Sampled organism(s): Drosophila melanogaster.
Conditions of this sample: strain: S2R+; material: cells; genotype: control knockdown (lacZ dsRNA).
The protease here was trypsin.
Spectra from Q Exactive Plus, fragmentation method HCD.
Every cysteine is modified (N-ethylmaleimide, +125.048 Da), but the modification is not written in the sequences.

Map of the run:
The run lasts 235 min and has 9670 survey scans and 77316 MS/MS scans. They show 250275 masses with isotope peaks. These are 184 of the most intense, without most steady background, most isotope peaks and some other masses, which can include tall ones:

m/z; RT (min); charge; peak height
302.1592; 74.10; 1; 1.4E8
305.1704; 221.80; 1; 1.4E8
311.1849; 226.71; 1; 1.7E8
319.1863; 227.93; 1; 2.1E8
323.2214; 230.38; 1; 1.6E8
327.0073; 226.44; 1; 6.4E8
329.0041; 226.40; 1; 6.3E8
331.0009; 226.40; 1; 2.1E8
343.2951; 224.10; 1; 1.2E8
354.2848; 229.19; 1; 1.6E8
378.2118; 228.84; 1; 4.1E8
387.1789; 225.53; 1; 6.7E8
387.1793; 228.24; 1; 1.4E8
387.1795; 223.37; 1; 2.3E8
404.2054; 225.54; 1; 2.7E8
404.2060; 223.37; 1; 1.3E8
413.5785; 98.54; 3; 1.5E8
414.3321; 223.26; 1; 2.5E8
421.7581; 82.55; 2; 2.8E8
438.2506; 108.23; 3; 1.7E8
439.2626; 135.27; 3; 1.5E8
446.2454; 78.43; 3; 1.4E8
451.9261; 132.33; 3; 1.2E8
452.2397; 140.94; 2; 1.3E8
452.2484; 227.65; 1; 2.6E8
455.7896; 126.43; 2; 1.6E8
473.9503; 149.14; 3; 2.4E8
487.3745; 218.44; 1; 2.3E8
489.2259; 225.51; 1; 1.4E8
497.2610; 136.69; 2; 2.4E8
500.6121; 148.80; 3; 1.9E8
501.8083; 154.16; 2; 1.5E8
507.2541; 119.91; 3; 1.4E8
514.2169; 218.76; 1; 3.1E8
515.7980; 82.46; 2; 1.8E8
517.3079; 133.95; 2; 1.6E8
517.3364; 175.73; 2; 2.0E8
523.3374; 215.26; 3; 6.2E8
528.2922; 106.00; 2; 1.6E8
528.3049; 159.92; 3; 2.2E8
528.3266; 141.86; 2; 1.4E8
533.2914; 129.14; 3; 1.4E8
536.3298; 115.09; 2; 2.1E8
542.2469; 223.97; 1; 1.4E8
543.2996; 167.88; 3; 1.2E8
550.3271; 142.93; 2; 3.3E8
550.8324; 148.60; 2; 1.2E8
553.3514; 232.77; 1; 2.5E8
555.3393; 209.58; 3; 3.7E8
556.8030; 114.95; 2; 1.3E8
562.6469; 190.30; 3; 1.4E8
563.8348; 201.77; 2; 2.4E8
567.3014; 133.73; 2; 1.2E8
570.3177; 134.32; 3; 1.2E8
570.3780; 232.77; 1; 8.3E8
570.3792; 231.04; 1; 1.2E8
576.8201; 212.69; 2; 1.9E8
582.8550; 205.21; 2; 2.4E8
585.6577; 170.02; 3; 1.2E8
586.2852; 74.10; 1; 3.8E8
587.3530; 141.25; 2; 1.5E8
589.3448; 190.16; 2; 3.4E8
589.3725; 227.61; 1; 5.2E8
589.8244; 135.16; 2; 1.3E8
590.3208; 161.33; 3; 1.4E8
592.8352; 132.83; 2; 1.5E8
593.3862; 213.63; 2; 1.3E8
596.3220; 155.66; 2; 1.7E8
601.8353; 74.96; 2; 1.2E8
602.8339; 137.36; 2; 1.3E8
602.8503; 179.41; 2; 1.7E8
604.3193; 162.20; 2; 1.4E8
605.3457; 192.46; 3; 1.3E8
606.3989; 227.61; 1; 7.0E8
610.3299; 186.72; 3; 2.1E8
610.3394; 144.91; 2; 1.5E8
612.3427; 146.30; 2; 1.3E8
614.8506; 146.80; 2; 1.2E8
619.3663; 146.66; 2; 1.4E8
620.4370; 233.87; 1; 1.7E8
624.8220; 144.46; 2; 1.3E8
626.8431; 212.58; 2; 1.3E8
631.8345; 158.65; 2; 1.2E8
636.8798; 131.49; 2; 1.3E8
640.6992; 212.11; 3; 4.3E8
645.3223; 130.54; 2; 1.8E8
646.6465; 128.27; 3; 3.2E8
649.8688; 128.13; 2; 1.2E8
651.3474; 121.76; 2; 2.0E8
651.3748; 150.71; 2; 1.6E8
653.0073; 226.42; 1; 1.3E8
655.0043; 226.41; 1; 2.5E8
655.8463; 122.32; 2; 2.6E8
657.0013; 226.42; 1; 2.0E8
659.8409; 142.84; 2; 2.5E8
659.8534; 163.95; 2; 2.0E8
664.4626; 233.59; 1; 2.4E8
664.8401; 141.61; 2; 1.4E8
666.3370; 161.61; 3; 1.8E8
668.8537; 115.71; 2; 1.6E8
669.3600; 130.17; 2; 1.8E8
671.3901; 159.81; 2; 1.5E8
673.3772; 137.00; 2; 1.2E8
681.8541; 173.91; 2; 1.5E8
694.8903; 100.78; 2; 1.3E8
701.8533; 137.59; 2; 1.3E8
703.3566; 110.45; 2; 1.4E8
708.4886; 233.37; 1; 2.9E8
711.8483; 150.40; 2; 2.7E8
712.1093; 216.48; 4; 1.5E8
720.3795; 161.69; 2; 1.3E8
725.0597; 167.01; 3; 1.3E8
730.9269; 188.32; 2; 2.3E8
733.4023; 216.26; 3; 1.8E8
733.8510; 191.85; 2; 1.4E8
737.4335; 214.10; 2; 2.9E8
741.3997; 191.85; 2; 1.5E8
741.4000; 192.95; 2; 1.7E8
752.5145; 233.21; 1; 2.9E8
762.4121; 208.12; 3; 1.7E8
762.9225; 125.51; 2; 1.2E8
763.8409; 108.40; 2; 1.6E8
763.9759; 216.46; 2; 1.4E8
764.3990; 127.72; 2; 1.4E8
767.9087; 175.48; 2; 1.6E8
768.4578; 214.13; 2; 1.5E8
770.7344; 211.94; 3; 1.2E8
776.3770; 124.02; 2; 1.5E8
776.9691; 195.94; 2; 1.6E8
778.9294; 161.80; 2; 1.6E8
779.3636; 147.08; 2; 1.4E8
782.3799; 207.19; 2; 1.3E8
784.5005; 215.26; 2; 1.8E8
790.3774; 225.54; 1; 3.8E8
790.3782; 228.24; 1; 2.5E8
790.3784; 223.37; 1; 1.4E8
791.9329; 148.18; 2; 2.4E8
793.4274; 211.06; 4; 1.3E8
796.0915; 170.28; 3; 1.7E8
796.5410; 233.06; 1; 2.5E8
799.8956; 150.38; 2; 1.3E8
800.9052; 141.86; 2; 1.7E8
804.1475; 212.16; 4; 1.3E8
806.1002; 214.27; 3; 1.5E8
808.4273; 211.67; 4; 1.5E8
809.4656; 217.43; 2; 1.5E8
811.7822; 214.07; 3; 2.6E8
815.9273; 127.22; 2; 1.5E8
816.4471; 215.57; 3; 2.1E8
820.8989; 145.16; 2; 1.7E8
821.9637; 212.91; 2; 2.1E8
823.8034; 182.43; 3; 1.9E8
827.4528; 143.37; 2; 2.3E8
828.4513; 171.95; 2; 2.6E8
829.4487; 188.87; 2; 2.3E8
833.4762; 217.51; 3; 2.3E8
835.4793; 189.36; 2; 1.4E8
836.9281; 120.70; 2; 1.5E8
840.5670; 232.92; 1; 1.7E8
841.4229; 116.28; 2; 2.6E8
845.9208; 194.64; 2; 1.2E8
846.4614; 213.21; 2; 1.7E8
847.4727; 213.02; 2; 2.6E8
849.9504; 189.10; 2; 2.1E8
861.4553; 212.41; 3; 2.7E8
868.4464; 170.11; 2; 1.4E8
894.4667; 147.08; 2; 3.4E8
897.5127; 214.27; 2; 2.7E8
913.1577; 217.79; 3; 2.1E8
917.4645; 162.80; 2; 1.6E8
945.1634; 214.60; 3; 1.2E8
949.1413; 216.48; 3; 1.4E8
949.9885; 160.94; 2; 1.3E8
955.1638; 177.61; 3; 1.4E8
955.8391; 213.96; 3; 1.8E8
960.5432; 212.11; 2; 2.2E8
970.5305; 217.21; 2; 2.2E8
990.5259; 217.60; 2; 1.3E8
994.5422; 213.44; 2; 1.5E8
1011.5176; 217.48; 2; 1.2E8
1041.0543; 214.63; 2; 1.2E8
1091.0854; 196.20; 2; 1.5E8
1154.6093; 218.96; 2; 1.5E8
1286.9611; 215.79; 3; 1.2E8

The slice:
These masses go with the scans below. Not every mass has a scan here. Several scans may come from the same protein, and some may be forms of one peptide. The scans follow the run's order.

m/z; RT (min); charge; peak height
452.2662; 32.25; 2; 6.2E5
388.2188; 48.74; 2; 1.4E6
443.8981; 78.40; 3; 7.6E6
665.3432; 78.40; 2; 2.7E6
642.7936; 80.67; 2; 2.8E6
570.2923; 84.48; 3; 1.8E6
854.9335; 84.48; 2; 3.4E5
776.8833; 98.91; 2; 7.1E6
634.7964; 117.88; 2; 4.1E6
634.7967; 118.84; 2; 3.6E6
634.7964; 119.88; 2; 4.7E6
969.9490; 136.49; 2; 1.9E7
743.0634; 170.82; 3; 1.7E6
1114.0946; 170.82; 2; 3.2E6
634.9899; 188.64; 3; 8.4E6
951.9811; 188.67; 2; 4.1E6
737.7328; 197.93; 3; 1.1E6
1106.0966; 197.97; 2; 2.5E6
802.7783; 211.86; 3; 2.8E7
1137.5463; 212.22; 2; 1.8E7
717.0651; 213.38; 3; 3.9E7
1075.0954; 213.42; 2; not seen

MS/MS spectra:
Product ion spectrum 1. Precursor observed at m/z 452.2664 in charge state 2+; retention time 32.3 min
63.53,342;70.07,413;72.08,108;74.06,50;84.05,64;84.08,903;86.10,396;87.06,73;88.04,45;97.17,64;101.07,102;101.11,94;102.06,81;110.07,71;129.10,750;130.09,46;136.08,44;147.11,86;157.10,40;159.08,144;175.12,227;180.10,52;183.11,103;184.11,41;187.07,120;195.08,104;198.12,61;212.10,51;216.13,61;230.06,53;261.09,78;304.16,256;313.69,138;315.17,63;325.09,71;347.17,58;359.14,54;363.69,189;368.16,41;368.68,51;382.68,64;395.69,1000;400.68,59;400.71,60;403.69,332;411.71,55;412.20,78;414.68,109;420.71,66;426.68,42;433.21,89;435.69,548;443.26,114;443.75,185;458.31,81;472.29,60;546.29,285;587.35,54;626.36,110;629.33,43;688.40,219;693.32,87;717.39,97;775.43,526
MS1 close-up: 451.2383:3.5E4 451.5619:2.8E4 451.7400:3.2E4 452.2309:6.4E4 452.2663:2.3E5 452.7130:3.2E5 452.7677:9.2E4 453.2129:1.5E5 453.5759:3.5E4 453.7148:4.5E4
Peak assignments:
175.12  y1
458.31  y4
587.35  y5
688.40  y6
775.43  y7
216.13  b2
198.12  b2-H2O
101.11  a1
443.26  parent-H2O^2+
443.75  parent-NH3^2+
74.06  immonium T
84.05  immonium E-H2O
84.08  immonium K-NH3
86.10  immonium L/I
102.06  immonium E
Leading candidate: KSTELIGR
Estimated probability: 99%
Source protein: UDP-glucose:glycoprotein glucosyltransferase (Uggt, Q09332)
Probable second peptide in the scan: NPM(+15.99)LEER (2+), giving b2 212.10, y2 304.16, b3 359.14, y3 433.21, y4 546.29, y5 693.32

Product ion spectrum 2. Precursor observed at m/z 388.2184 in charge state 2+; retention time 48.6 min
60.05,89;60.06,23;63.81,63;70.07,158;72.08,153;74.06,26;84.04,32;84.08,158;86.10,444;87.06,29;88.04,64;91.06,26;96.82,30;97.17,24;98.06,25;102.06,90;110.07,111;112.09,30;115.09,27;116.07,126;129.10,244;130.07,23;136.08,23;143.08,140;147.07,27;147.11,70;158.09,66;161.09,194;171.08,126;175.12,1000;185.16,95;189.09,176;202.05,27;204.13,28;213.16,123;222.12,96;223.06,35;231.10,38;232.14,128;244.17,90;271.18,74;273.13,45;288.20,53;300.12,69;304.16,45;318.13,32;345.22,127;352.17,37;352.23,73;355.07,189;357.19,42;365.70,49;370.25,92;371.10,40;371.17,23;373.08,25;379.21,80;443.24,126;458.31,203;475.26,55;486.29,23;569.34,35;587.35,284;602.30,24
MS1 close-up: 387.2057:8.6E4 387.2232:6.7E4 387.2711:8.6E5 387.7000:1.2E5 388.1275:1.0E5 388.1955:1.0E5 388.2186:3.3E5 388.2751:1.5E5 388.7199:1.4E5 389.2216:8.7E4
Relative to scan 1, the neutral mass is about 128.10 Da lighter. The peaks in common include that scan's y1, y4 and y5.
Peak assignments:
175.12  y1
232.14  y2
345.22  y3
458.31  y4
587.35  y5
189.09  b2
318.13  b3
158.09  y1-NH3
569.34  y5-H2O
171.08  b2-H2O
300.12  b3-H2O
60.05  a1
161.09  a2
379.21  parent-H2O^2+
231.10  internal TE
74.06  immonium T
84.04  immonium E-H2O
86.10  immonium L/I
102.06  immonium E
112.09  immonium R-NH3
Leading candidate: STELIGR
Estimated probability: 65%
Not ruled out: STELAVR (confidence 20%)
Different peptides fit this precursor.
Source protein: UDP-glucose:glycoprotein glucosyltransferase (Uggt, Q09332), if the peptide is right

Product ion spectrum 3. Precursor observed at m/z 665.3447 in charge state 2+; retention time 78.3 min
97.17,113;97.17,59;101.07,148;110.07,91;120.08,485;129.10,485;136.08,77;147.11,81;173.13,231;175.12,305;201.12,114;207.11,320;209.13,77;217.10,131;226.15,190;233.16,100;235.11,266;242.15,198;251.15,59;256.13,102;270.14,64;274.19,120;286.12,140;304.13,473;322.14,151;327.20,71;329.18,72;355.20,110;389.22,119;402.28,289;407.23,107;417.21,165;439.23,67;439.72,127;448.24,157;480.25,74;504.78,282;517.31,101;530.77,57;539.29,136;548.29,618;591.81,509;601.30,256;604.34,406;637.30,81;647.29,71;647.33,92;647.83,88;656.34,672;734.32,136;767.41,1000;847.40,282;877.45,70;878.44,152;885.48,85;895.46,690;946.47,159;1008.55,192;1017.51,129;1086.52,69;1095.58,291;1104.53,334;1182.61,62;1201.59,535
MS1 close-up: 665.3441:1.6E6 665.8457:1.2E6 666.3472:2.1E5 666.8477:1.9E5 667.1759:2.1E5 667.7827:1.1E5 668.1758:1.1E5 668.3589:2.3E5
Peak assignments:
175.12  y1
274.19  y2
402.28  y3
517.31  y4
604.34  y5
767.41  y6
895.46  y7
448.24  y7^2+
1008.55  y8
504.78  y8^2+
1095.58  y9
548.29  y9^2+
1182.61  y10
591.81  y10^2+
235.11  b2
322.14  b3
877.45  y7-H2O
878.44  y7-NH3
439.23  y7-H2O^2+
439.72  y7-NH3^2+
539.29  y9-H2O^2+
217.10  b2-H2O
304.13  b3-H2O
417.21  b4-H2O
207.11  a2
656.34  parent-H2O^2+
173.13  internal SL-CO
201.12  internal SL
242.15  internal LQ
329.18  internal SLQ
101.07  immonium Q
120.08  immonium F
136.08  immonium Y
Leading candidate: FSSLQYSDKVR
Estimated probability: 99%
Source protein: UDP-glucose:glycoprotein glucosyltransferase (Uggt, Q09332)
Probable second peptide in the scan: KPSAVLTETCR (2+), giving b2 226.15, y5 734.32, y6 847.40, y7 946.47, y8 1017.51, y9 1104.53, y10 1201.59

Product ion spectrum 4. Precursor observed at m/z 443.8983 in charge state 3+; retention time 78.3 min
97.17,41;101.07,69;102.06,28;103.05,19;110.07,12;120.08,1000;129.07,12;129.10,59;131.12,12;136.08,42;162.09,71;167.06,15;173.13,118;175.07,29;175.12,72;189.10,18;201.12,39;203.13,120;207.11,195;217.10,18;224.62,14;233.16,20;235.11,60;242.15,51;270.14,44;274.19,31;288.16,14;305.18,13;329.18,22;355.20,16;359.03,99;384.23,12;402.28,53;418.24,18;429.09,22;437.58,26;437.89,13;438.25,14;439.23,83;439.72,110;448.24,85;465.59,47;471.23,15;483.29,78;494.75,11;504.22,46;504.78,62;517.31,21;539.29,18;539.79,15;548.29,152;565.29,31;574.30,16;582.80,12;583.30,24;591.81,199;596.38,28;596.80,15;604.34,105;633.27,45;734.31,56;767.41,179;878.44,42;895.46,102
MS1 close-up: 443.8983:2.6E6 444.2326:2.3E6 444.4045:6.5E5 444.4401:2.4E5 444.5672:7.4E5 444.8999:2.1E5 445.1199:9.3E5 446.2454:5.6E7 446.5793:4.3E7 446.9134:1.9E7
Same neutral mass as scan 3, in a different charge state and at about the same time. Recurring here: scan 3's y4, y5, y6, y7, y7^2+, y8^2+, y9^2+ and y10^2+.
Peak assignments:
175.12  y1
274.19  y2
402.28  y3
517.31  y4
604.34  y5
767.41  y6
895.46  y7
448.24  y7^2+
504.78  y8^2+
548.29  y9^2+
591.81  y10^2+
235.11  b2
878.44  y7-NH3
439.23  y7-H2O^2+
439.72  y7-NH3^2+
539.29  y9-H2O^2+
539.79  y9-NH3^2+
582.80  y10-H2O^2+
583.30  y10-NH3^2+
217.10  b2-H2O
207.11  a2
437.89  parent-H2O^3+
173.13  internal SL-CO
175.07  internal SS
201.12  internal SL
242.15  internal LQ
270.14  internal SSL-H2O
288.16  internal SSL
329.18  internal SLQ
101.07  immonium Q
120.08  immonium F
136.08  immonium Y
Leading candidate: FSSLQYSDKVR
Estimated probability: 99%
Source protein: UDP-glucose:glycoprotein glucosyltransferase (Uggt, Q09332)

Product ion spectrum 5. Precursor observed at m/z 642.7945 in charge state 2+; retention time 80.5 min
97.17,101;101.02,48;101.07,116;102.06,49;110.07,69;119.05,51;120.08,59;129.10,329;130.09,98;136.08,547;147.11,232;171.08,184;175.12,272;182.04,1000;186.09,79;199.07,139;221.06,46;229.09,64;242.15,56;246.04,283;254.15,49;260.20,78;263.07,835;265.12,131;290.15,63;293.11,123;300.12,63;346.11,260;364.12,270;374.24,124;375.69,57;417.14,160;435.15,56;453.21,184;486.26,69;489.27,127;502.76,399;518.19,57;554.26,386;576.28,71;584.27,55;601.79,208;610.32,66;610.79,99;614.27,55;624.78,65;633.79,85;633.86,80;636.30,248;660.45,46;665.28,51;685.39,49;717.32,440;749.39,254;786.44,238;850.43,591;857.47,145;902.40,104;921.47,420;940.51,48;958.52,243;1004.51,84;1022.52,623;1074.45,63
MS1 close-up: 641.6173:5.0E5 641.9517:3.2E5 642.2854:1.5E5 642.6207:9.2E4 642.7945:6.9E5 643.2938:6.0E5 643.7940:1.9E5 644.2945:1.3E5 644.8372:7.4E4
Peak assignments:
147.11  y1
260.20  y2
374.24  y3
489.27  y4
636.30  y5
749.39  y6
850.43  y7
921.47  y8
1022.52  y9
263.07  b2
364.12  b3
435.15  b4
129.10  y1-H2O
130.09  y1-NH3
685.39  y6-CH4SO
786.44  y7-CH4SO
857.47  y8-CH4SO
958.52  y9-CH4SO
1004.51  y9-H2O
502.76  y9-H2O^2+
576.28  y10-H2O^2+
199.07  b2-CH4SO
300.12  b3-CH4SO
346.11  b3-H2O
417.14  b4-H2O
518.19  b5-H2O
633.79  parent-H2O^2+
Leading candidate: DM(+15.99)TATLM(+15.99)DNLK
Estimated probability: 99%
Source protein: UDP-glucose:glycoprotein glucosyltransferase (Uggt, Q09332)

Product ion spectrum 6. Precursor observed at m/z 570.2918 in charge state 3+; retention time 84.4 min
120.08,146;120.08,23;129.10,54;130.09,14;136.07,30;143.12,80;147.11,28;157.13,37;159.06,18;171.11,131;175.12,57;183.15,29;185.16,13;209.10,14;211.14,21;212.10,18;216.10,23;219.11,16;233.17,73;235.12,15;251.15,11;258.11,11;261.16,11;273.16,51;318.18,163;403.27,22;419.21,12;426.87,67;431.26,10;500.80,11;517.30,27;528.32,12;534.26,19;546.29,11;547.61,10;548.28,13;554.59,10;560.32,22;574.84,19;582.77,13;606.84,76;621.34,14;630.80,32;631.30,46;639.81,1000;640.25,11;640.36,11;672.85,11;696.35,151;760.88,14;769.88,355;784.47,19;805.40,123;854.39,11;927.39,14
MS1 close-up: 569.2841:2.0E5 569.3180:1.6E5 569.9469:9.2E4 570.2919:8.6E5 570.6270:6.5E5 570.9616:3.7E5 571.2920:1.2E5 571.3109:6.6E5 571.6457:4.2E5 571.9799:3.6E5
Peak assignments:
175.12  y1
419.21  y8^2+
534.26  y10^2+
639.81  y12^2+
696.35  y13^2+
769.88  y14^2+
805.40  y15^2+
171.11  b2
318.18  b3
431.26  b4
528.32  b5
582.77  y11-NH3^2+
630.80  y12-H2O^2+
631.30  y12-NH3^2+
760.88  y14-H2O^2+
143.12  a2
403.27  a4
183.15  internal IP-CO
211.14  internal IP
212.10  internal PN
216.10  internal NT
219.11  internal AF
233.17  internal FI-CO
261.16  internal FI
120.08  immonium F
Leading candidate: VAFIPNTESSSASSRR
Estimated probability: 99%
Source protein: UDP-glucose:glycoprotein glucosyltransferase (Uggt, Q09332)

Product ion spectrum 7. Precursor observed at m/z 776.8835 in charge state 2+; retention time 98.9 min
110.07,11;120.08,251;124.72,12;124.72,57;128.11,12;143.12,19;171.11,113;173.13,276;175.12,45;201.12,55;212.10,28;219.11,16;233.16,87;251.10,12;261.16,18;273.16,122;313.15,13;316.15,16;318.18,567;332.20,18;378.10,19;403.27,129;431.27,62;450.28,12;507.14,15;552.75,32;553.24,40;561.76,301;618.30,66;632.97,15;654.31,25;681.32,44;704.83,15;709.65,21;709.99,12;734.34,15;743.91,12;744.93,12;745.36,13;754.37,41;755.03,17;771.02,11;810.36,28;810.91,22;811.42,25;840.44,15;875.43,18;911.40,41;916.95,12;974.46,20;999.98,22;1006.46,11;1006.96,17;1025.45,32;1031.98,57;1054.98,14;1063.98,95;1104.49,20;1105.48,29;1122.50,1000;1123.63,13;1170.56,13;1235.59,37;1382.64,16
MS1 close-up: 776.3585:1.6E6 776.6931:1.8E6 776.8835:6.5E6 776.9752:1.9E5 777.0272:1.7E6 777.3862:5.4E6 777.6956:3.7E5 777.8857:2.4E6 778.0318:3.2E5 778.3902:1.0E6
Against scan 6, this peptide measures about 156.10 Da lighter. Shared peaks include scan 6's b2, b3, b4 and y1. Moved by the same mass, divided by the ion's charge: that scan's y12^2+ to 561.76 (y11^2+ here), y13^2+ to 618.30 (y12^2+ here).
Peak assignments:
175.12  y1
681.32  y7
810.36  y8
911.40  y9
1025.45  y10
1122.50  y11
561.76  y11^2+
1235.59  y12
618.30  y12^2+
171.11  b2
318.18  b3
431.27  b4
1104.49  y11-H2O
1105.48  y11-NH3
552.75  y11-H2O^2+
553.24  y11-NH3^2+
143.12  a2
403.27  a4
212.10  internal PN
219.11  internal AF
233.16  internal FI-CO
261.16  internal FI
313.15  internal PNT
332.20  internal AFI
120.08  immonium F
Leading candidate: VAFIPNTESSSASSR
Estimated probability: 99%
Source protein: UDP-glucose:glycoprotein glucosyltransferase (Uggt, Q09332)
Probable second peptide in the scan: SIDDM(+15.99)EIVTHSNETM(+15.99)AAFKR (3+), giving b2 201.12, b3 316.15, y3 450.28, y7 840.44, y10 1170.56

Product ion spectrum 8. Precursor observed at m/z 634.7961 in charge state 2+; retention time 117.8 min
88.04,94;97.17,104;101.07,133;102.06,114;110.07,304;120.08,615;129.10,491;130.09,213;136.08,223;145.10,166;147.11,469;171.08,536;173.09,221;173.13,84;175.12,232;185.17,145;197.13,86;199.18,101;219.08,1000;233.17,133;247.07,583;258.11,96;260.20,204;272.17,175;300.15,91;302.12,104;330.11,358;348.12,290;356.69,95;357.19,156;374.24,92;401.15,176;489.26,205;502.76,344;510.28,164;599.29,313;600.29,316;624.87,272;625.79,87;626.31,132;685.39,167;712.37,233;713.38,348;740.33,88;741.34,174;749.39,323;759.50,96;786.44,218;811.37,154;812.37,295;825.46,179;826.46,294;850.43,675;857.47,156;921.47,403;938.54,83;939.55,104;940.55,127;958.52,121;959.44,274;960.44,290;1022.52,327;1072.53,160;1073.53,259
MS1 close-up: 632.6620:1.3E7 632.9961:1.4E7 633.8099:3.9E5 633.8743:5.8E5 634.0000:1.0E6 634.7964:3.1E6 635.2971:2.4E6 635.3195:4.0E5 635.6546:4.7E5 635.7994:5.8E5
Compared with scan 5, this peptide measures about 16.00 Da lighter. Shared peaks include that scan's y1, y2, y3, y4, y6, y7, y8 and y9. Moved by the same mass: scan 5's b2 to 247.07, b3 to 348.12.
Peak assignments:
147.11  y1
260.20  y2
374.24  y3
489.26  y4
749.39  y6
850.43  y7
921.47  y8
1022.52  y9
247.07  b2
348.12  b3
129.10  y1-H2O
130.09  y1-NH3
685.39  y6-CH4SO
786.44  y7-CH4SO
857.47  y8-CH4SO
958.52  y9-CH4SO
502.76  y9-H2O^2+
330.11  b3-H2O
401.15  b4-H2O
88.04  a1
219.08  a2
625.79  parent-H2O^2+
Leading candidate: DMTATLM(+15.99)DNLK
Estimated probability: 99%
Source protein: UDP-glucose:glycoprotein glucosyltransferase (Uggt, Q09332)

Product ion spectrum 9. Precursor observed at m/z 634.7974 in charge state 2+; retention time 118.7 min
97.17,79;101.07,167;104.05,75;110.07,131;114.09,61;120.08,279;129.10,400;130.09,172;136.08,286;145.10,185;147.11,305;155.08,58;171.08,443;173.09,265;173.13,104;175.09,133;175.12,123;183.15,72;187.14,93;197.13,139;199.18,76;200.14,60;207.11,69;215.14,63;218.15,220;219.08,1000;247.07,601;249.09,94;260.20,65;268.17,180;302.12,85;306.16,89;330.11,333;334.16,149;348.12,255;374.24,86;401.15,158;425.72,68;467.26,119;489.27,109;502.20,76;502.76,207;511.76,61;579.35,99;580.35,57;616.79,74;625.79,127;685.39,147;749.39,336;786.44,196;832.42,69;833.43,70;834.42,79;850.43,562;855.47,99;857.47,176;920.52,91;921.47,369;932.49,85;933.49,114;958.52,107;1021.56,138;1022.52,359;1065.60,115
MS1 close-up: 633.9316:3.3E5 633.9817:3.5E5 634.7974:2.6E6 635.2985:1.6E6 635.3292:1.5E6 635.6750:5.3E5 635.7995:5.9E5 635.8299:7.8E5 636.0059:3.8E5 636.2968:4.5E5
Same precursor as scan 8. The peaks in common include scan 8's y1, y2, y3, y4, y6, y7, y8 and y9.
Peak assignments:
147.11  y1
260.20  y2
374.24  y3
489.27  y4
749.39  y6
850.43  y7
425.72  y7^2+
921.47  y8
1022.52  y9
511.76  y9^2+
247.07  b2
348.12  b3
129.10  y1-H2O
130.09  y1-NH3
685.39  y6-CH4SO
786.44  y7-CH4SO
832.42  y7-H2O
857.47  y8-CH4SO
958.52  y9-CH4SO
502.76  y9-H2O^2+
330.11  b3-H2O
401.15  b4-H2O
502.20  b5-H2O
219.08  a2
625.79  parent-H2O^2+
145.10  internal TA-CO
155.08  internal TA-H2O
173.09  internal TA
187.14  internal TL-CO
197.13  internal TL-H2O
215.14  internal TL
104.05  immonium M
833.43  y7-H2O iso1
Leading candidate: DMTATLM(+15.99)DNLK
Estimated probability: 99%
Source protein: UDP-glucose:glycoprotein glucosyltransferase (Uggt, Q09332)

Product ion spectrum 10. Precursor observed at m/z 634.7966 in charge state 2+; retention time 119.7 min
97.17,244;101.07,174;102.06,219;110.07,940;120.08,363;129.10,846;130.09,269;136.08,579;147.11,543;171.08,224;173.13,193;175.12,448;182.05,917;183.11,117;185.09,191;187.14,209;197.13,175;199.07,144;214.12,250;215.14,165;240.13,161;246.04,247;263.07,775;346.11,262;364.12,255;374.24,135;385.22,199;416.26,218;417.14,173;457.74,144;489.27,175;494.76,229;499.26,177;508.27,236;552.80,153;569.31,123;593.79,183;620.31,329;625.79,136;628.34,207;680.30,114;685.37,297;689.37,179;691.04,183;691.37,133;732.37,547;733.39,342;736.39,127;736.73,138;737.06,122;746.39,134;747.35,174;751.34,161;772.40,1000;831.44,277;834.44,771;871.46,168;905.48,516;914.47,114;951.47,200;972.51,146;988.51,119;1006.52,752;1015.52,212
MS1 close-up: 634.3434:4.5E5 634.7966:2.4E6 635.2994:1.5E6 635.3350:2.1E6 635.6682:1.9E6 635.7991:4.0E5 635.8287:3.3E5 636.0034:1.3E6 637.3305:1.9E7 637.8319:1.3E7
Same precursor as scan 8, but 2 min later. A modification may sit on another residue here, which would move the fragments between the two sites. Shared peaks include scan 8's y1, y3 and y4.
Peak assignments:
147.11  y1
374.24  y3
489.27  y4
620.31  y5
733.39  y6
834.44  y7
905.48  y8
1006.52  y9
263.07  b2
364.12  b3
129.10  y1-H2O
130.09  y1-NH3
988.51  y9-H2O
494.76  y9-H2O^2+
199.07  b2-CH4SO
346.11  b3-H2O
417.14  b4-H2O
625.79  parent-H2O^2+
Leading candidate: DM(+15.99)TATLMDNLK
Estimated probability: 99%
Source protein: UDP-glucose:glycoprotein glucosyltransferase (Uggt, Q09332)

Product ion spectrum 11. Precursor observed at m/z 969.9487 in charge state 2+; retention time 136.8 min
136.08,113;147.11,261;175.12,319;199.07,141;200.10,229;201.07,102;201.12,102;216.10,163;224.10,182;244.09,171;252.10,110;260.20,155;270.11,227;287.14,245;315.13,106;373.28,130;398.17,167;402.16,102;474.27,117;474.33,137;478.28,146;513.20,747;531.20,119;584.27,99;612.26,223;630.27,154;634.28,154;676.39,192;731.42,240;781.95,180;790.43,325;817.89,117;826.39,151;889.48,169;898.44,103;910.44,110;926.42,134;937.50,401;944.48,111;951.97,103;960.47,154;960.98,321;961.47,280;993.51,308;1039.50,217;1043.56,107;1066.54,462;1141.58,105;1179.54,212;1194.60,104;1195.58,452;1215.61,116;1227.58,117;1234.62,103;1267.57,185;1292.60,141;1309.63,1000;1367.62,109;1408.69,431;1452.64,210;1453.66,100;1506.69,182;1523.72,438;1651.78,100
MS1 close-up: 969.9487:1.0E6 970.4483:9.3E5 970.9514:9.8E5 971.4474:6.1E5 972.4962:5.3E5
Peak assignments:
147.11  y1
260.20  y2
373.28  y3
474.33  y4
676.39  y6
790.43  y7
937.50  y8
1066.54  y9
1195.58  y10
1309.63  y11
1408.69  y12
1523.72  y13
1651.78  y14
826.39  y14^2+
531.20  b5
630.27  b6
1292.60  y11-NH3
1506.69  y13-NH3
817.89  y14-NH3^2+
199.07  b2-H2O
270.11  b3-H2O
398.17  b4-H2O
513.20  b5-H2O
612.26  b6-H2O
200.10  internal AQ
216.10  internal QD-CO
244.09  internal QD
287.14  internal SAQ
315.13  internal AQD
402.16  internal SAQD
Leading candidate: ESAQDVNEEFNSDTLLK
Estimated probability: 99%
Source protein: UDP-glucose:glycoprotein glucosyltransferase (Uggt, Q09332)

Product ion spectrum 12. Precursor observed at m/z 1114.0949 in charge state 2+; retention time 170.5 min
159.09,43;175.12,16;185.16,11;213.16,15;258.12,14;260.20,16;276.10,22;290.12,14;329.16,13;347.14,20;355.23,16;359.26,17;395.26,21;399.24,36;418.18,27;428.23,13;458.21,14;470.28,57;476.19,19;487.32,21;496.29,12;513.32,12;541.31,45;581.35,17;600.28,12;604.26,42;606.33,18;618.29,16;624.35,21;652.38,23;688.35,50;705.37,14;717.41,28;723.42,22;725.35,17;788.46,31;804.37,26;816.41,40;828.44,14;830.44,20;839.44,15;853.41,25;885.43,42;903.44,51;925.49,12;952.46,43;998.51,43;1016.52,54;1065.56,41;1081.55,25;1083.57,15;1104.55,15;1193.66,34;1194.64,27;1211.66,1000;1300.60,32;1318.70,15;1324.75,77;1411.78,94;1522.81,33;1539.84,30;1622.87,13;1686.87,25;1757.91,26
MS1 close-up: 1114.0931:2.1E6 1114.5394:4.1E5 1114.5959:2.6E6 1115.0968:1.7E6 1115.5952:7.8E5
Peak assignments:
260.20  y2
359.26  y3
487.32  y4
717.41  y6
788.46  y7
1211.66  y11
606.33  y11^2+
1324.75  y12
1411.78  y13
1539.84  y14
1686.87  y15
1757.91  y16
213.16  b2
399.24  b3
470.28  b4
541.31  b5
688.35  b6
816.41  b7
903.44  b8
1016.52  b9
1193.66  y11-H2O
1194.64  y11-NH3
1522.81  y14-NH3
1622.87  y15-CH4SO
624.35  b6-CH4SO
839.44  b8-CH4SO
885.43  b8-H2O
998.51  b9-H2O
185.16  a2
513.32  a5
258.12  internal WA
276.10  internal M(+15.99)Q
290.12  internal AAM(+15.99)
329.16  internal WAA
347.14  internal AM(+15.99)Q
418.18  internal AAM(+15.99)Q
428.23  internal VWAA
476.19  internal WAAM(+15.99)
159.09  immonium W
Leading candidate: LVWAAM(+15.99)QSLPPTQATEQVLK
Estimated probability: 99%
Source protein: UDP-glucose:glycoprotein glucosyltransferase (Uggt, Q09332)

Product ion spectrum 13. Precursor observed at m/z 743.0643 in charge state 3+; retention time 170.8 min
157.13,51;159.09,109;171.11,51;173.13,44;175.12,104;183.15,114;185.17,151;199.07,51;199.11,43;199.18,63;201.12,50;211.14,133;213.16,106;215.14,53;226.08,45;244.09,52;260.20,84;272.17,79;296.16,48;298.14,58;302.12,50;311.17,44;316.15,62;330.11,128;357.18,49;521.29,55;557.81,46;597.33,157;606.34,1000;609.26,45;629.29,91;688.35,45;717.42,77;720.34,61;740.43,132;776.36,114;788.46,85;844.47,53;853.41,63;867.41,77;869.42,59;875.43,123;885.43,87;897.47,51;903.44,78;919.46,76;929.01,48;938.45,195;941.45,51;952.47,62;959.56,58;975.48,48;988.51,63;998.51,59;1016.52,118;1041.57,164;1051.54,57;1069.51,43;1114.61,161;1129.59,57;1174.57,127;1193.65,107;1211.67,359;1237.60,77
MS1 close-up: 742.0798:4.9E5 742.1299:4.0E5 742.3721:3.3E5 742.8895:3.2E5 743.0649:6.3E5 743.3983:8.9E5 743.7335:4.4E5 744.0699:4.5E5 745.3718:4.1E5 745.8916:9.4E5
The same neutral mass as scan 12, in a different charge state and at about the same time. Shared peaks include scan 12's b6, b8, b9, y2, y6, y7, y11 and y11^2+.
Peak assignments:
260.20  y2
717.42  y6
788.46  y7
1114.61  y10
557.81  y10^2+
1211.67  y11
606.34  y11^2+
213.16  b2
688.35  b6
903.44  b8
1016.52  b9
1193.65  y11-H2O
597.33  y11-H2O^2+
885.43  b8-H2O
998.51  b9-H2O
185.17  a2
171.11  internal PT-CO
173.13  internal SL-CO
183.15  internal LP-CO
199.11  internal PT
201.12  internal SL
211.14  internal LP
296.16  internal PPT
357.18  internal EQV
159.09  immonium W
Leading candidate: LVWAAM(+15.99)QSLPPTQATEQVLK
Estimated probability: 90%
Source protein: UDP-glucose:glycoprotein glucosyltransferase (Uggt, Q09332)

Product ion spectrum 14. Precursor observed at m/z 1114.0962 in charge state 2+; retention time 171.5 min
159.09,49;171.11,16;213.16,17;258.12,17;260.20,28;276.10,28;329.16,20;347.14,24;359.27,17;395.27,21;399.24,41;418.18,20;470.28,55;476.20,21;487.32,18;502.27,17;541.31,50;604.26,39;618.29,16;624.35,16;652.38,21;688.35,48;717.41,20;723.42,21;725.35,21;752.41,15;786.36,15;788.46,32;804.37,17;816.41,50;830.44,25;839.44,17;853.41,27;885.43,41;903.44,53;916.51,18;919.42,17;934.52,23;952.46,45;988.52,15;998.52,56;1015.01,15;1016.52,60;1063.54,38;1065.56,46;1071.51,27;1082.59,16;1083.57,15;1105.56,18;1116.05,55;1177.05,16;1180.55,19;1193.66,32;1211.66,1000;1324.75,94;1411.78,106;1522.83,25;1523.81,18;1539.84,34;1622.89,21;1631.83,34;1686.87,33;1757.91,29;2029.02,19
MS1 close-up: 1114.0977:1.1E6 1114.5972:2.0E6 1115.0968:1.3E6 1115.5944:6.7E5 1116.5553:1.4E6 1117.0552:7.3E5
The same precursor as scan 12. Recurring here: scan 12's y6, y7, y11, y12, y13, y14, y15 and y16.
Peak assignments:
260.20  y2
359.27  y3
487.32  y4
717.41  y6
788.46  y7
916.51  y8
1211.66  y11
1324.75  y12
1411.78  y13
1539.84  y14
1686.87  y15
1757.91  y16
213.16  b2
399.24  b3
470.28  b4
541.31  b5
688.35  b6
816.41  b7
903.44  b8
1016.52  b9
1193.66  y11-H2O
624.35  b6-CH4SO
752.41  b7-CH4SO
839.44  b8-CH4SO
885.43  b8-H2O
998.52  b9-H2O
258.12  internal WA
276.10  internal M(+15.99)Q
329.16  internal WAA
347.14  internal AM(+15.99)Q
418.18  internal AAM(+15.99)Q
476.20  internal WAAM(+15.99)
159.09  immonium W
Leading candidate: LVWAAM(+15.99)QSLPPTQATEQVLK
Estimated probability: 99%
Source protein: UDP-glucose:glycoprotein glucosyltransferase (Uggt, Q09332)

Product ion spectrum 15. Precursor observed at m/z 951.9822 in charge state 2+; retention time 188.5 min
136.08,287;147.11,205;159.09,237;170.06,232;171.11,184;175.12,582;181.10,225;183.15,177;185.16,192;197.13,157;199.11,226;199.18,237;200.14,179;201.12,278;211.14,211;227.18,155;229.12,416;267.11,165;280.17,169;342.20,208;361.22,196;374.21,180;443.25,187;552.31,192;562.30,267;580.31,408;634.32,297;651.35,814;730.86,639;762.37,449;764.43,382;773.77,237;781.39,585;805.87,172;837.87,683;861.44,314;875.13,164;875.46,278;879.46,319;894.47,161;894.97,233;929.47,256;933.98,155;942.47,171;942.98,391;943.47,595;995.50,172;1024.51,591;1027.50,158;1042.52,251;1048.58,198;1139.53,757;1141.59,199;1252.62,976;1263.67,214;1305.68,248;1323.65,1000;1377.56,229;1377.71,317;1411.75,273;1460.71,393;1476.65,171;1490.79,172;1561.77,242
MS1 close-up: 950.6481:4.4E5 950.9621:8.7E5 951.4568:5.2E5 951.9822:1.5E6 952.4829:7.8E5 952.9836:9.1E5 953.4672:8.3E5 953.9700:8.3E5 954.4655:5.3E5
Peak assignments:
175.12  y1
361.22  y3
634.32  y6
762.37  y7
861.44  y8
1024.51  y9
1139.53  y10
1252.62  y11
1323.65  y12
1460.71  y13
730.86  y13^2+
1561.77  y14
781.39  y14^2+
894.47  y16^2+
229.12  b2
342.20  b3
443.25  b4
580.31  b5
651.35  b6
764.43  b7
879.46  b8
1042.52  b9
1141.59  b10
562.30  b5-H2O
201.12  a2
552.31  a5
942.98  parent-H2O^2+
943.47  parent-NH3^2+
199.18  internal LL-CO
227.18  internal LL
136.08  immonium Y
894.97  y16^2+ iso1
Leading candidate: DLLTHALDYVQSGESVR
Estimated probability: 99%
Source protein: UDP-glucose:glycoprotein glucosyltransferase (Uggt, Q09332)

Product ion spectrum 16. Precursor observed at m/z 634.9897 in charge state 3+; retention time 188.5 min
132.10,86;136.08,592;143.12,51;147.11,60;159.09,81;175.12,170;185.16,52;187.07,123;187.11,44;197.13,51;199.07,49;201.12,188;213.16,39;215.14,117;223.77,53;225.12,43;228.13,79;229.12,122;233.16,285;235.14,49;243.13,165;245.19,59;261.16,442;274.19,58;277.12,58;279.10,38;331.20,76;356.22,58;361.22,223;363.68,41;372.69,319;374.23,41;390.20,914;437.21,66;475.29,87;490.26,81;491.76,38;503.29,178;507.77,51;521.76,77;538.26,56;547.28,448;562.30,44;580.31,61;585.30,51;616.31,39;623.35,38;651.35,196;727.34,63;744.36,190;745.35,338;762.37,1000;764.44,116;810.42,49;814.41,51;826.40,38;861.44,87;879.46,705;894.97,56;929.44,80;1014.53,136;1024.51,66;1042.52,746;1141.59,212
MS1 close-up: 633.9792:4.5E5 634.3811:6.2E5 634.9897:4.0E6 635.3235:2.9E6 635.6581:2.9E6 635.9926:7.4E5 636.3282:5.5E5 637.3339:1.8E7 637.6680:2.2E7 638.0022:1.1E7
Same neutral mass as scan 15, at another charge and at about the same time. Shared peaks include scan 15's b8, b9, b10, y1, y3, y7, y8 and y9.
Peak assignments:
175.12  y1
274.19  y2
361.22  y3
490.26  y4
547.28  y5
762.37  y7
861.44  y8
1024.51  y9
229.12  b2
580.31  b5
651.35  b6
764.44  b7
879.46  b8
1042.52  b9
521.76  b9^2+
1141.59  b10
616.31  y6-H2O
744.36  y7-H2O
745.35  y7-NH3
372.69  y7-H2O^2+
562.30  b5-H2O
201.12  a2
623.35  a6
1014.53  a9
187.07  internal GE
187.11  internal SV
197.13  internal LT-H2O
215.14  internal LT
228.13  internal VQ
279.10  internal DY
437.21  internal HALD
136.08  immonium Y
Leading candidate: DLLTHALDYVQSGESVR
Estimated probability: 99%
Source protein: UDP-glucose:glycoprotein glucosyltransferase (Uggt, Q09332)

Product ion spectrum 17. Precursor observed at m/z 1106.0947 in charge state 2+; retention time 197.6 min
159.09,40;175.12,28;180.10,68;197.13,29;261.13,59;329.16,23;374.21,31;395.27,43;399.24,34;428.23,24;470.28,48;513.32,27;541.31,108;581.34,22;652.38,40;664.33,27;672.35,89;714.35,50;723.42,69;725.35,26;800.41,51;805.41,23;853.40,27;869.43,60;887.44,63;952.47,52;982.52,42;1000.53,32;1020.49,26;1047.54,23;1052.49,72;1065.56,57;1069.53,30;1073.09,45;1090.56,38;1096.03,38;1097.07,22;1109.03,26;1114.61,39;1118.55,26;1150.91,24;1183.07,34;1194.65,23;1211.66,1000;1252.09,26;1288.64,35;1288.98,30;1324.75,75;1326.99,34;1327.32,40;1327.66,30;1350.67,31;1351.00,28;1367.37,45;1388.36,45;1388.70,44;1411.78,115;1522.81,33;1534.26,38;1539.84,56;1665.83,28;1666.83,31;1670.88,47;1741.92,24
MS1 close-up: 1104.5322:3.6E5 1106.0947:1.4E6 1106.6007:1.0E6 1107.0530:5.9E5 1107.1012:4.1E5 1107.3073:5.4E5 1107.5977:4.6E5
Relative to scan 13, this peptide measures about 16.00 Da lighter. Recurring here: scan 13's y10 and y11. Shifted by that mass: that scan's b6 to 672.35, b8 to 887.44, b9 to 1000.53.
Peak assignments:
1114.61  y10
1211.66  y11
1324.75  y12
1411.78  y13
1539.84  y14
1670.88  y15
1741.92  y16
399.24  b3
470.28  b4
541.31  b5
672.35  b6
800.41  b7
887.44  b8
1000.53  b9
1522.81  y14-NH3
869.43  b8-H2O
982.52  b9-H2O
513.32  a5
329.16  internal WAA
428.23  internal VWAA
159.09  immonium W
Leading candidate: LVWAAMQSLPPTQATEQVLK
Estimated probability: 90%
Source protein: UDP-glucose:glycoprotein glucosyltransferase (Uggt, Q09332)

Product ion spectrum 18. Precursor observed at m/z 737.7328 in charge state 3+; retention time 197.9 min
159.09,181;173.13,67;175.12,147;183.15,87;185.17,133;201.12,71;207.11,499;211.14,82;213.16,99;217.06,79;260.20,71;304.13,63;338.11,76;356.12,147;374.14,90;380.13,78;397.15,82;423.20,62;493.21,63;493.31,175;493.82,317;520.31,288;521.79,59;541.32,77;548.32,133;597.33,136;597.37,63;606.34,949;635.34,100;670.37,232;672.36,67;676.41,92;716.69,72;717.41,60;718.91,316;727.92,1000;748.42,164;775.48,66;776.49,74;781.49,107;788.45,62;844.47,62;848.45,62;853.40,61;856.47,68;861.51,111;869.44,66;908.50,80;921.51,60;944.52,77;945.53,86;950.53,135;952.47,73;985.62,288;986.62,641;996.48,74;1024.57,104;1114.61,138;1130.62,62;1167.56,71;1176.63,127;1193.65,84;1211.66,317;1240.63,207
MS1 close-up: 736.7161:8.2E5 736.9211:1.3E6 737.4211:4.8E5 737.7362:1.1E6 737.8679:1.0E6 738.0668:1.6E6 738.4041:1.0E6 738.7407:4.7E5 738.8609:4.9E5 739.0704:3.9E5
The same neutral mass as scan 17, in a different charge state and at about the same time. Recurring here: that scan's b5, b6, y10 and y11.
Peak assignments:
260.20  y2
717.41  y6
788.45  y7
1114.61  y10
1211.66  y11
606.34  y11^2+
213.16  b2
541.32  b5
672.36  b6
1193.65  y11-H2O
597.33  y11-H2O^2+
869.44  b8-H2O
1176.63  b11-H2O
185.17  a2
159.09  immonium W
Leading candidate: LVWAAMQSLPPTQATEQVLK
Estimated probability: 90%
Source protein: UDP-glucose:glycoprotein glucosyltransferase (Uggt, Q09332)

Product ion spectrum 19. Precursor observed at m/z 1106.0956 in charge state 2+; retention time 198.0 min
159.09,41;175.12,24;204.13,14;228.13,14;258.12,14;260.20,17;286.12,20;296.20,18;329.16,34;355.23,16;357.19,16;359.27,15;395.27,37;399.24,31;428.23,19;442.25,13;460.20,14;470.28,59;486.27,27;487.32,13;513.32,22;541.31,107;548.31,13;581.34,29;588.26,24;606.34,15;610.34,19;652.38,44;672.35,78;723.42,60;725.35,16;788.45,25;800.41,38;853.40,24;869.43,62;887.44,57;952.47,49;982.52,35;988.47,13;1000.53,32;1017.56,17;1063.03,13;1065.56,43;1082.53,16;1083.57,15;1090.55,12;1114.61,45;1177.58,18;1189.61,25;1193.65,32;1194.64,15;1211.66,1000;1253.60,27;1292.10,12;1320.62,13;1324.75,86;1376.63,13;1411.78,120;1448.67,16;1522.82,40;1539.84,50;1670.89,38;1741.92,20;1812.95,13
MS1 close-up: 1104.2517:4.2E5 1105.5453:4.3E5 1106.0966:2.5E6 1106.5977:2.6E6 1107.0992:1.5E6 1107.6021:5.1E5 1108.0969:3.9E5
Same neutral mass as scan 18, in a different charge state and at about the same time. Shared peaks include that scan's b5, b6, y2, y7, y10, y11 and y11^2+.
Peak assignments:
260.20  y2
359.27  y3
487.32  y4
788.45  y7
1017.56  y9
1114.61  y10
1211.66  y11
606.34  y11^2+
1324.75  y12
1411.78  y13
1539.84  y14
1670.89  y15
1741.92  y16
1812.95  y17
399.24  b3
470.28  b4
541.31  b5
672.35  b6
800.41  b7
887.44  b8
1000.53  b9
1194.64  b11
1193.65  y11-H2O
1522.82  y14-NH3
869.43  b8-H2O
982.52  b9-H2O
513.32  a5
228.13  internal QV
258.12  internal WA
329.16  internal WAA
357.19  internal VWA
428.23  internal VWAA
460.20  internal WAAM
159.09  immonium W
Leading candidate: LVWAAMQSLPPTQATEQVLK
Estimated probability: 99%
Source protein: UDP-glucose:glycoprotein glucosyltransferase (Uggt, Q09332)

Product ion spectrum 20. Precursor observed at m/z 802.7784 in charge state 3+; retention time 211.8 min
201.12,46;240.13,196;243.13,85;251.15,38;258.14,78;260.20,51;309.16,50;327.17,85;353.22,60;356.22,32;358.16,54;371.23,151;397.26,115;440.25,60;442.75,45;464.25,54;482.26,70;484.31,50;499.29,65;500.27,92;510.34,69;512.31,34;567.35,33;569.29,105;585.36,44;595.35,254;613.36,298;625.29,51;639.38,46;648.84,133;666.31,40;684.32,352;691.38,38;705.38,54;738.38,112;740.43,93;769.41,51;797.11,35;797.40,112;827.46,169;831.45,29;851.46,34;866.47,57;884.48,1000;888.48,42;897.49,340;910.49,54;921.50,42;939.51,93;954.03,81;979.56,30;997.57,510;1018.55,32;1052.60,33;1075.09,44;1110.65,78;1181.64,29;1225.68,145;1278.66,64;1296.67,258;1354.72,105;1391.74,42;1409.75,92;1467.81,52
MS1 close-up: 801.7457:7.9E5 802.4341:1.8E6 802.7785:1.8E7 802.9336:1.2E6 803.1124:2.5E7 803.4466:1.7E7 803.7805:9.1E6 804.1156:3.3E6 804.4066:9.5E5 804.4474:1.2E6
Peak assignments:
260.20  y2
397.26  y3
510.34  y4
639.38  y5
740.43  y6
827.46  y7
884.48  y8
442.75  y8^2+
997.57  y9
499.29  y9^2+
1110.65  y10
1225.68  y11
1354.72  y12
1467.81  y13
897.49  y16^2+
954.03  y17^2+
1018.55  y18^2+
1075.09  y19^2+
258.14  b2
371.23  b3
500.27  b4
613.36  b5
939.51  b8
1052.60  b9
1181.64  b10
1296.67  b11
648.84  b11^2+
1409.75  b12
705.38  b12^2+
866.47  y8-H2O
979.56  y9-H2O
888.48  y16-H2O^2+
240.13  b2-H2O
353.22  b3-H2O
482.26  b4-H2O
595.35  b5-H2O
921.50  b8-H2O
1278.66  b11-H2O
1391.74  b12-H2O
585.36  a5
797.11  parent-NH3^3+
243.13  internal IE
251.15  internal LH
309.16  internal PTQ-H2O
327.17  internal PTQ
356.22  internal IEI
358.16  internal LED
440.25  internal IPTQ
484.31  internal KIEI
569.29  internal PTQLE
684.32  internal PTQLED
Leading candidate: EKIEIPTQLEDILGSTELHLK
Estimated probability: 99%
Source protein: UDP-glucose:glycoprotein glucosyltransferase (Uggt, Q09332)

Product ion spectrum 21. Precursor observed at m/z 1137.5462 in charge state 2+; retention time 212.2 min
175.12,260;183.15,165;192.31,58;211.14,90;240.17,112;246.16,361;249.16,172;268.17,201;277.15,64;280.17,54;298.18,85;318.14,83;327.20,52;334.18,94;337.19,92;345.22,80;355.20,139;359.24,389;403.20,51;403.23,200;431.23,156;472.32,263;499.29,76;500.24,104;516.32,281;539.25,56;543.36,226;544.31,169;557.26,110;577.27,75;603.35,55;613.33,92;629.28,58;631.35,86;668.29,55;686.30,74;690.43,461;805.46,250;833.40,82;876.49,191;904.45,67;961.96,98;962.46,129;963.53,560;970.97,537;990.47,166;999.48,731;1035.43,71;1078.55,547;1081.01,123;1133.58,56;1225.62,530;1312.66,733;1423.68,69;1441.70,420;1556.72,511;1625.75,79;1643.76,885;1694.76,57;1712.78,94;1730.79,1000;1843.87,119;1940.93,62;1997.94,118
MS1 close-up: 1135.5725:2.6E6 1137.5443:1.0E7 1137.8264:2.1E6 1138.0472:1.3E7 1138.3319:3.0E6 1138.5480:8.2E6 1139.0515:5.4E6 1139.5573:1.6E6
Peak assignments:
175.12  y1
246.16  y2
359.24  y3
472.32  y4
543.36  y5
690.43  y6
805.46  y7
876.49  y8
963.53  y9
1078.55  y10
1225.62  y11
1312.66  y12
1441.70  y13
1556.72  y14
1643.76  y15
1730.79  y16
1843.87  y17
1940.93  y18
970.97  y18^2+
1997.94  y19
999.48  y19^2+
1081.01  y20^2+
277.15  b2
334.18  b3
431.23  b4
544.31  b5
631.35  b6
833.40  b8
962.46  b9
1423.68  y13-H2O
1625.75  y15-H2O
1712.78  y16-H2O
961.96  y18-H2O^2+
990.47  y19-H2O^2+
613.33  b6-H2O
249.16  a2
403.23  a4
516.32  a5
603.35  a6
183.15  internal PL-CO
211.14  internal PL
268.17  internal GPL
280.17  internal PLS-H2O
298.18  internal PLS
318.14  internal YGP
355.20  internal GPLS
629.28  internal PLSSDE
Leading candidate: LYGPLSSDESFDSADFALLAR
Estimated probability: 99%
Source protein: UDP-glucose:glycoprotein glucosyltransferase (Uggt, Q09332)

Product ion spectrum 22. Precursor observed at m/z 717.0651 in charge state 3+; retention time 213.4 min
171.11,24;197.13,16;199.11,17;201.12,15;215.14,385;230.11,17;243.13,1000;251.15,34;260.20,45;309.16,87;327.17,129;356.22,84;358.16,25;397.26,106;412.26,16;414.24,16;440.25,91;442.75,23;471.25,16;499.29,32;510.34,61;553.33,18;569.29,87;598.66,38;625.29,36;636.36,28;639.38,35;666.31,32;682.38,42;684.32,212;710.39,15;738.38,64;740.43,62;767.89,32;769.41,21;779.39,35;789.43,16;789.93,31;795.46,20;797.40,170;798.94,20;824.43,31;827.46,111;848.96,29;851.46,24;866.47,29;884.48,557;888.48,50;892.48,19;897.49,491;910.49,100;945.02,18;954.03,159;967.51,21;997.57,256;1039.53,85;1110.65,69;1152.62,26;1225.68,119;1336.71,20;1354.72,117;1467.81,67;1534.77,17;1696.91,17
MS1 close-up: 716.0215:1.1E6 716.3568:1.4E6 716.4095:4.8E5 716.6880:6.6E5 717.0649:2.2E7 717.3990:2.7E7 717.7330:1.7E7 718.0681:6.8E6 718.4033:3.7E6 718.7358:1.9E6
Compared with scan 20, the neutral mass is about 257.14 Da lighter. Shared peaks include scan 20's y9, y9^2+, y10, y11, y12, y13, y16^2+ and y17^2+. Moved by the same mass: scan 20's b4 to 243.13 (b2 here), b5 to 356.22 (b3 here), b8 to 682.38 (b6 here), b9 to 795.46 (b7 here), b11 to 1039.53 (b9 here).
Peak assignments:
260.20  y2
397.26  y3
510.34  y4
639.38  y5
740.43  y6
827.46  y7
414.24  y7^2+
884.48  y8
442.75  y8^2+
997.57  y9
499.29  y9^2+
1110.65  y10
1225.68  y11
1354.72  y12
1467.81  y13
1696.91  y15
848.96  y15^2+
897.49  y16^2+
598.66  y16^3+
954.03  y17^2+
636.36  y17^3+
243.13  b2
356.22  b3
682.38  b6
795.46  b7
1039.53  b9
1152.62  b10
866.47  y8-H2O
1336.71  y12-H2O
789.43  y14-H2O^2+
789.93  y14-NH3^2+
888.48  y16-H2O^2+
945.02  y17-H2O^2+
215.14  a2
171.11  internal LG
199.11  internal PT
230.11  internal TQ
251.15  internal LH
309.16  internal PTQ-H2O
327.17  internal PTQ
358.16  internal LED
440.25  internal IPTQ
471.25  internal LEDI
569.29  internal PTQLE
684.32  internal PTQLED
Leading candidate: IEIPTQLEDILGSTELHLK
Estimated probability: 99%
Source protein: UDP-glucose:glycoprotein glucosyltransferase (Uggt, Q09332)

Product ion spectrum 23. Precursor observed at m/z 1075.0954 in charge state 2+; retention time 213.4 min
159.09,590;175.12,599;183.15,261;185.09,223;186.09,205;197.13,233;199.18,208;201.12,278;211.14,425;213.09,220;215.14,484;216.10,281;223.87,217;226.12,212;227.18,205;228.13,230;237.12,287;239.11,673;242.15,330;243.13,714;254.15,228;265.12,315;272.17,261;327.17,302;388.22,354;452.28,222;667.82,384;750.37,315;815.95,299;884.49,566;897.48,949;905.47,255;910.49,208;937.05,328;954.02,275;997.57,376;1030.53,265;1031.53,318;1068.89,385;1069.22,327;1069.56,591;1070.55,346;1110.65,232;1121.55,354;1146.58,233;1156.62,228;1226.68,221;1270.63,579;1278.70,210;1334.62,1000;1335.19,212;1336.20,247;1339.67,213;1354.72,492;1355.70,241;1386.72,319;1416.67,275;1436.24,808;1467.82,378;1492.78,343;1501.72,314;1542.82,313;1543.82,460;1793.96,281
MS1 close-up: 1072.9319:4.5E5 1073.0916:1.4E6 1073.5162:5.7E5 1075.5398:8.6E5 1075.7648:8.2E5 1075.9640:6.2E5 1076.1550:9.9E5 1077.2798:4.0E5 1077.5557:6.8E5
The same neutral mass as scan 22, at another charge and at about the same time. Recurring here: that scan's b2, y8, y9, y10, y12, y13, y16^2+ and y17^2+.
Peak assignments:
884.49  y8
997.57  y9
1110.65  y10
1354.72  y12
1467.82  y13
1793.96  y16
897.48  y16^2+
954.02  y17^2+
243.13  b2
1492.78  b14-H2O
215.14  a2
327.17  internal PTQ
Leading candidate: IEIPTQLEDILGSTELHLK
Estimated probability: 90%
Source protein: UDP-glucose:glycoprotein glucosyltransferase (Uggt, Q09332)

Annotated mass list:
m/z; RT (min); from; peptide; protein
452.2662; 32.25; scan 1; KSTELIGR; Uggt
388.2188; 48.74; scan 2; STELIGR (uncertain); Uggt, if the peptide is right
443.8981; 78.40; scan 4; FSSLQYSDKVR; Uggt
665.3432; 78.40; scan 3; FSSLQYSDKVR; Uggt
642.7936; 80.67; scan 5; DM(+15.99)TATLM(+15.99)DNLK; Uggt
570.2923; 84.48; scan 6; VAFIPNTESSSASSRR; Uggt
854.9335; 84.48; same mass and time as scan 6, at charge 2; VAFIPNTESSSASSRR; Uggt
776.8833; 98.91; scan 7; VAFIPNTESSSASSR; Uggt
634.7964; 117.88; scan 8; DMTATLM(+15.99)DNLK; Uggt
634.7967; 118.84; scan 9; DMTATLM(+15.99)DNLK; Uggt
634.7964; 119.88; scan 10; DM(+15.99)TATLMDNLK; Uggt
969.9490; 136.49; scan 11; ESAQDVNEEFNSDTLLK; Uggt
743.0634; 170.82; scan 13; LVWAAM(+15.99)QSLPPTQATEQVLK; Uggt
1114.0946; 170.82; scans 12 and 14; LVWAAM(+15.99)QSLPPTQATEQVLK; Uggt
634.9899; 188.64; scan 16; DLLTHALDYVQSGESVR; Uggt
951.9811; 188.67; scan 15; DLLTHALDYVQSGESVR; Uggt
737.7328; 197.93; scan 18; LVWAAMQSLPPTQATEQVLK; Uggt
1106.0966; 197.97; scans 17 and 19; LVWAAMQSLPPTQATEQVLK; Uggt
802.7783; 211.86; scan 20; EKIEIPTQLEDILGSTELHLK; Uggt
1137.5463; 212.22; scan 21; LYGPLSSDESFDSADFALLAR; Uggt
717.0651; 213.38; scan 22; IEIPTQLEDILGSTELHLK; Uggt
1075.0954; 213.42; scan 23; IEIPTQLEDILGSTELHLK; Uggt

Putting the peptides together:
- Scans 1, 3, 4, 5, 6, 7, 8, 9, 10, 11, 12, 13, 14, 15, 16, 17, 18, 19, 20, 21, 22 and 23: 11 peptides of UDP-glucose:glycoprotein glucosyltransferase (Uggt, Q09332). These scans cover residues 724-734, 740-747, 768-800, 805-824, 831-851, 876-907 and 912-928 of its 1548 residues. Scan 2 may belong here too.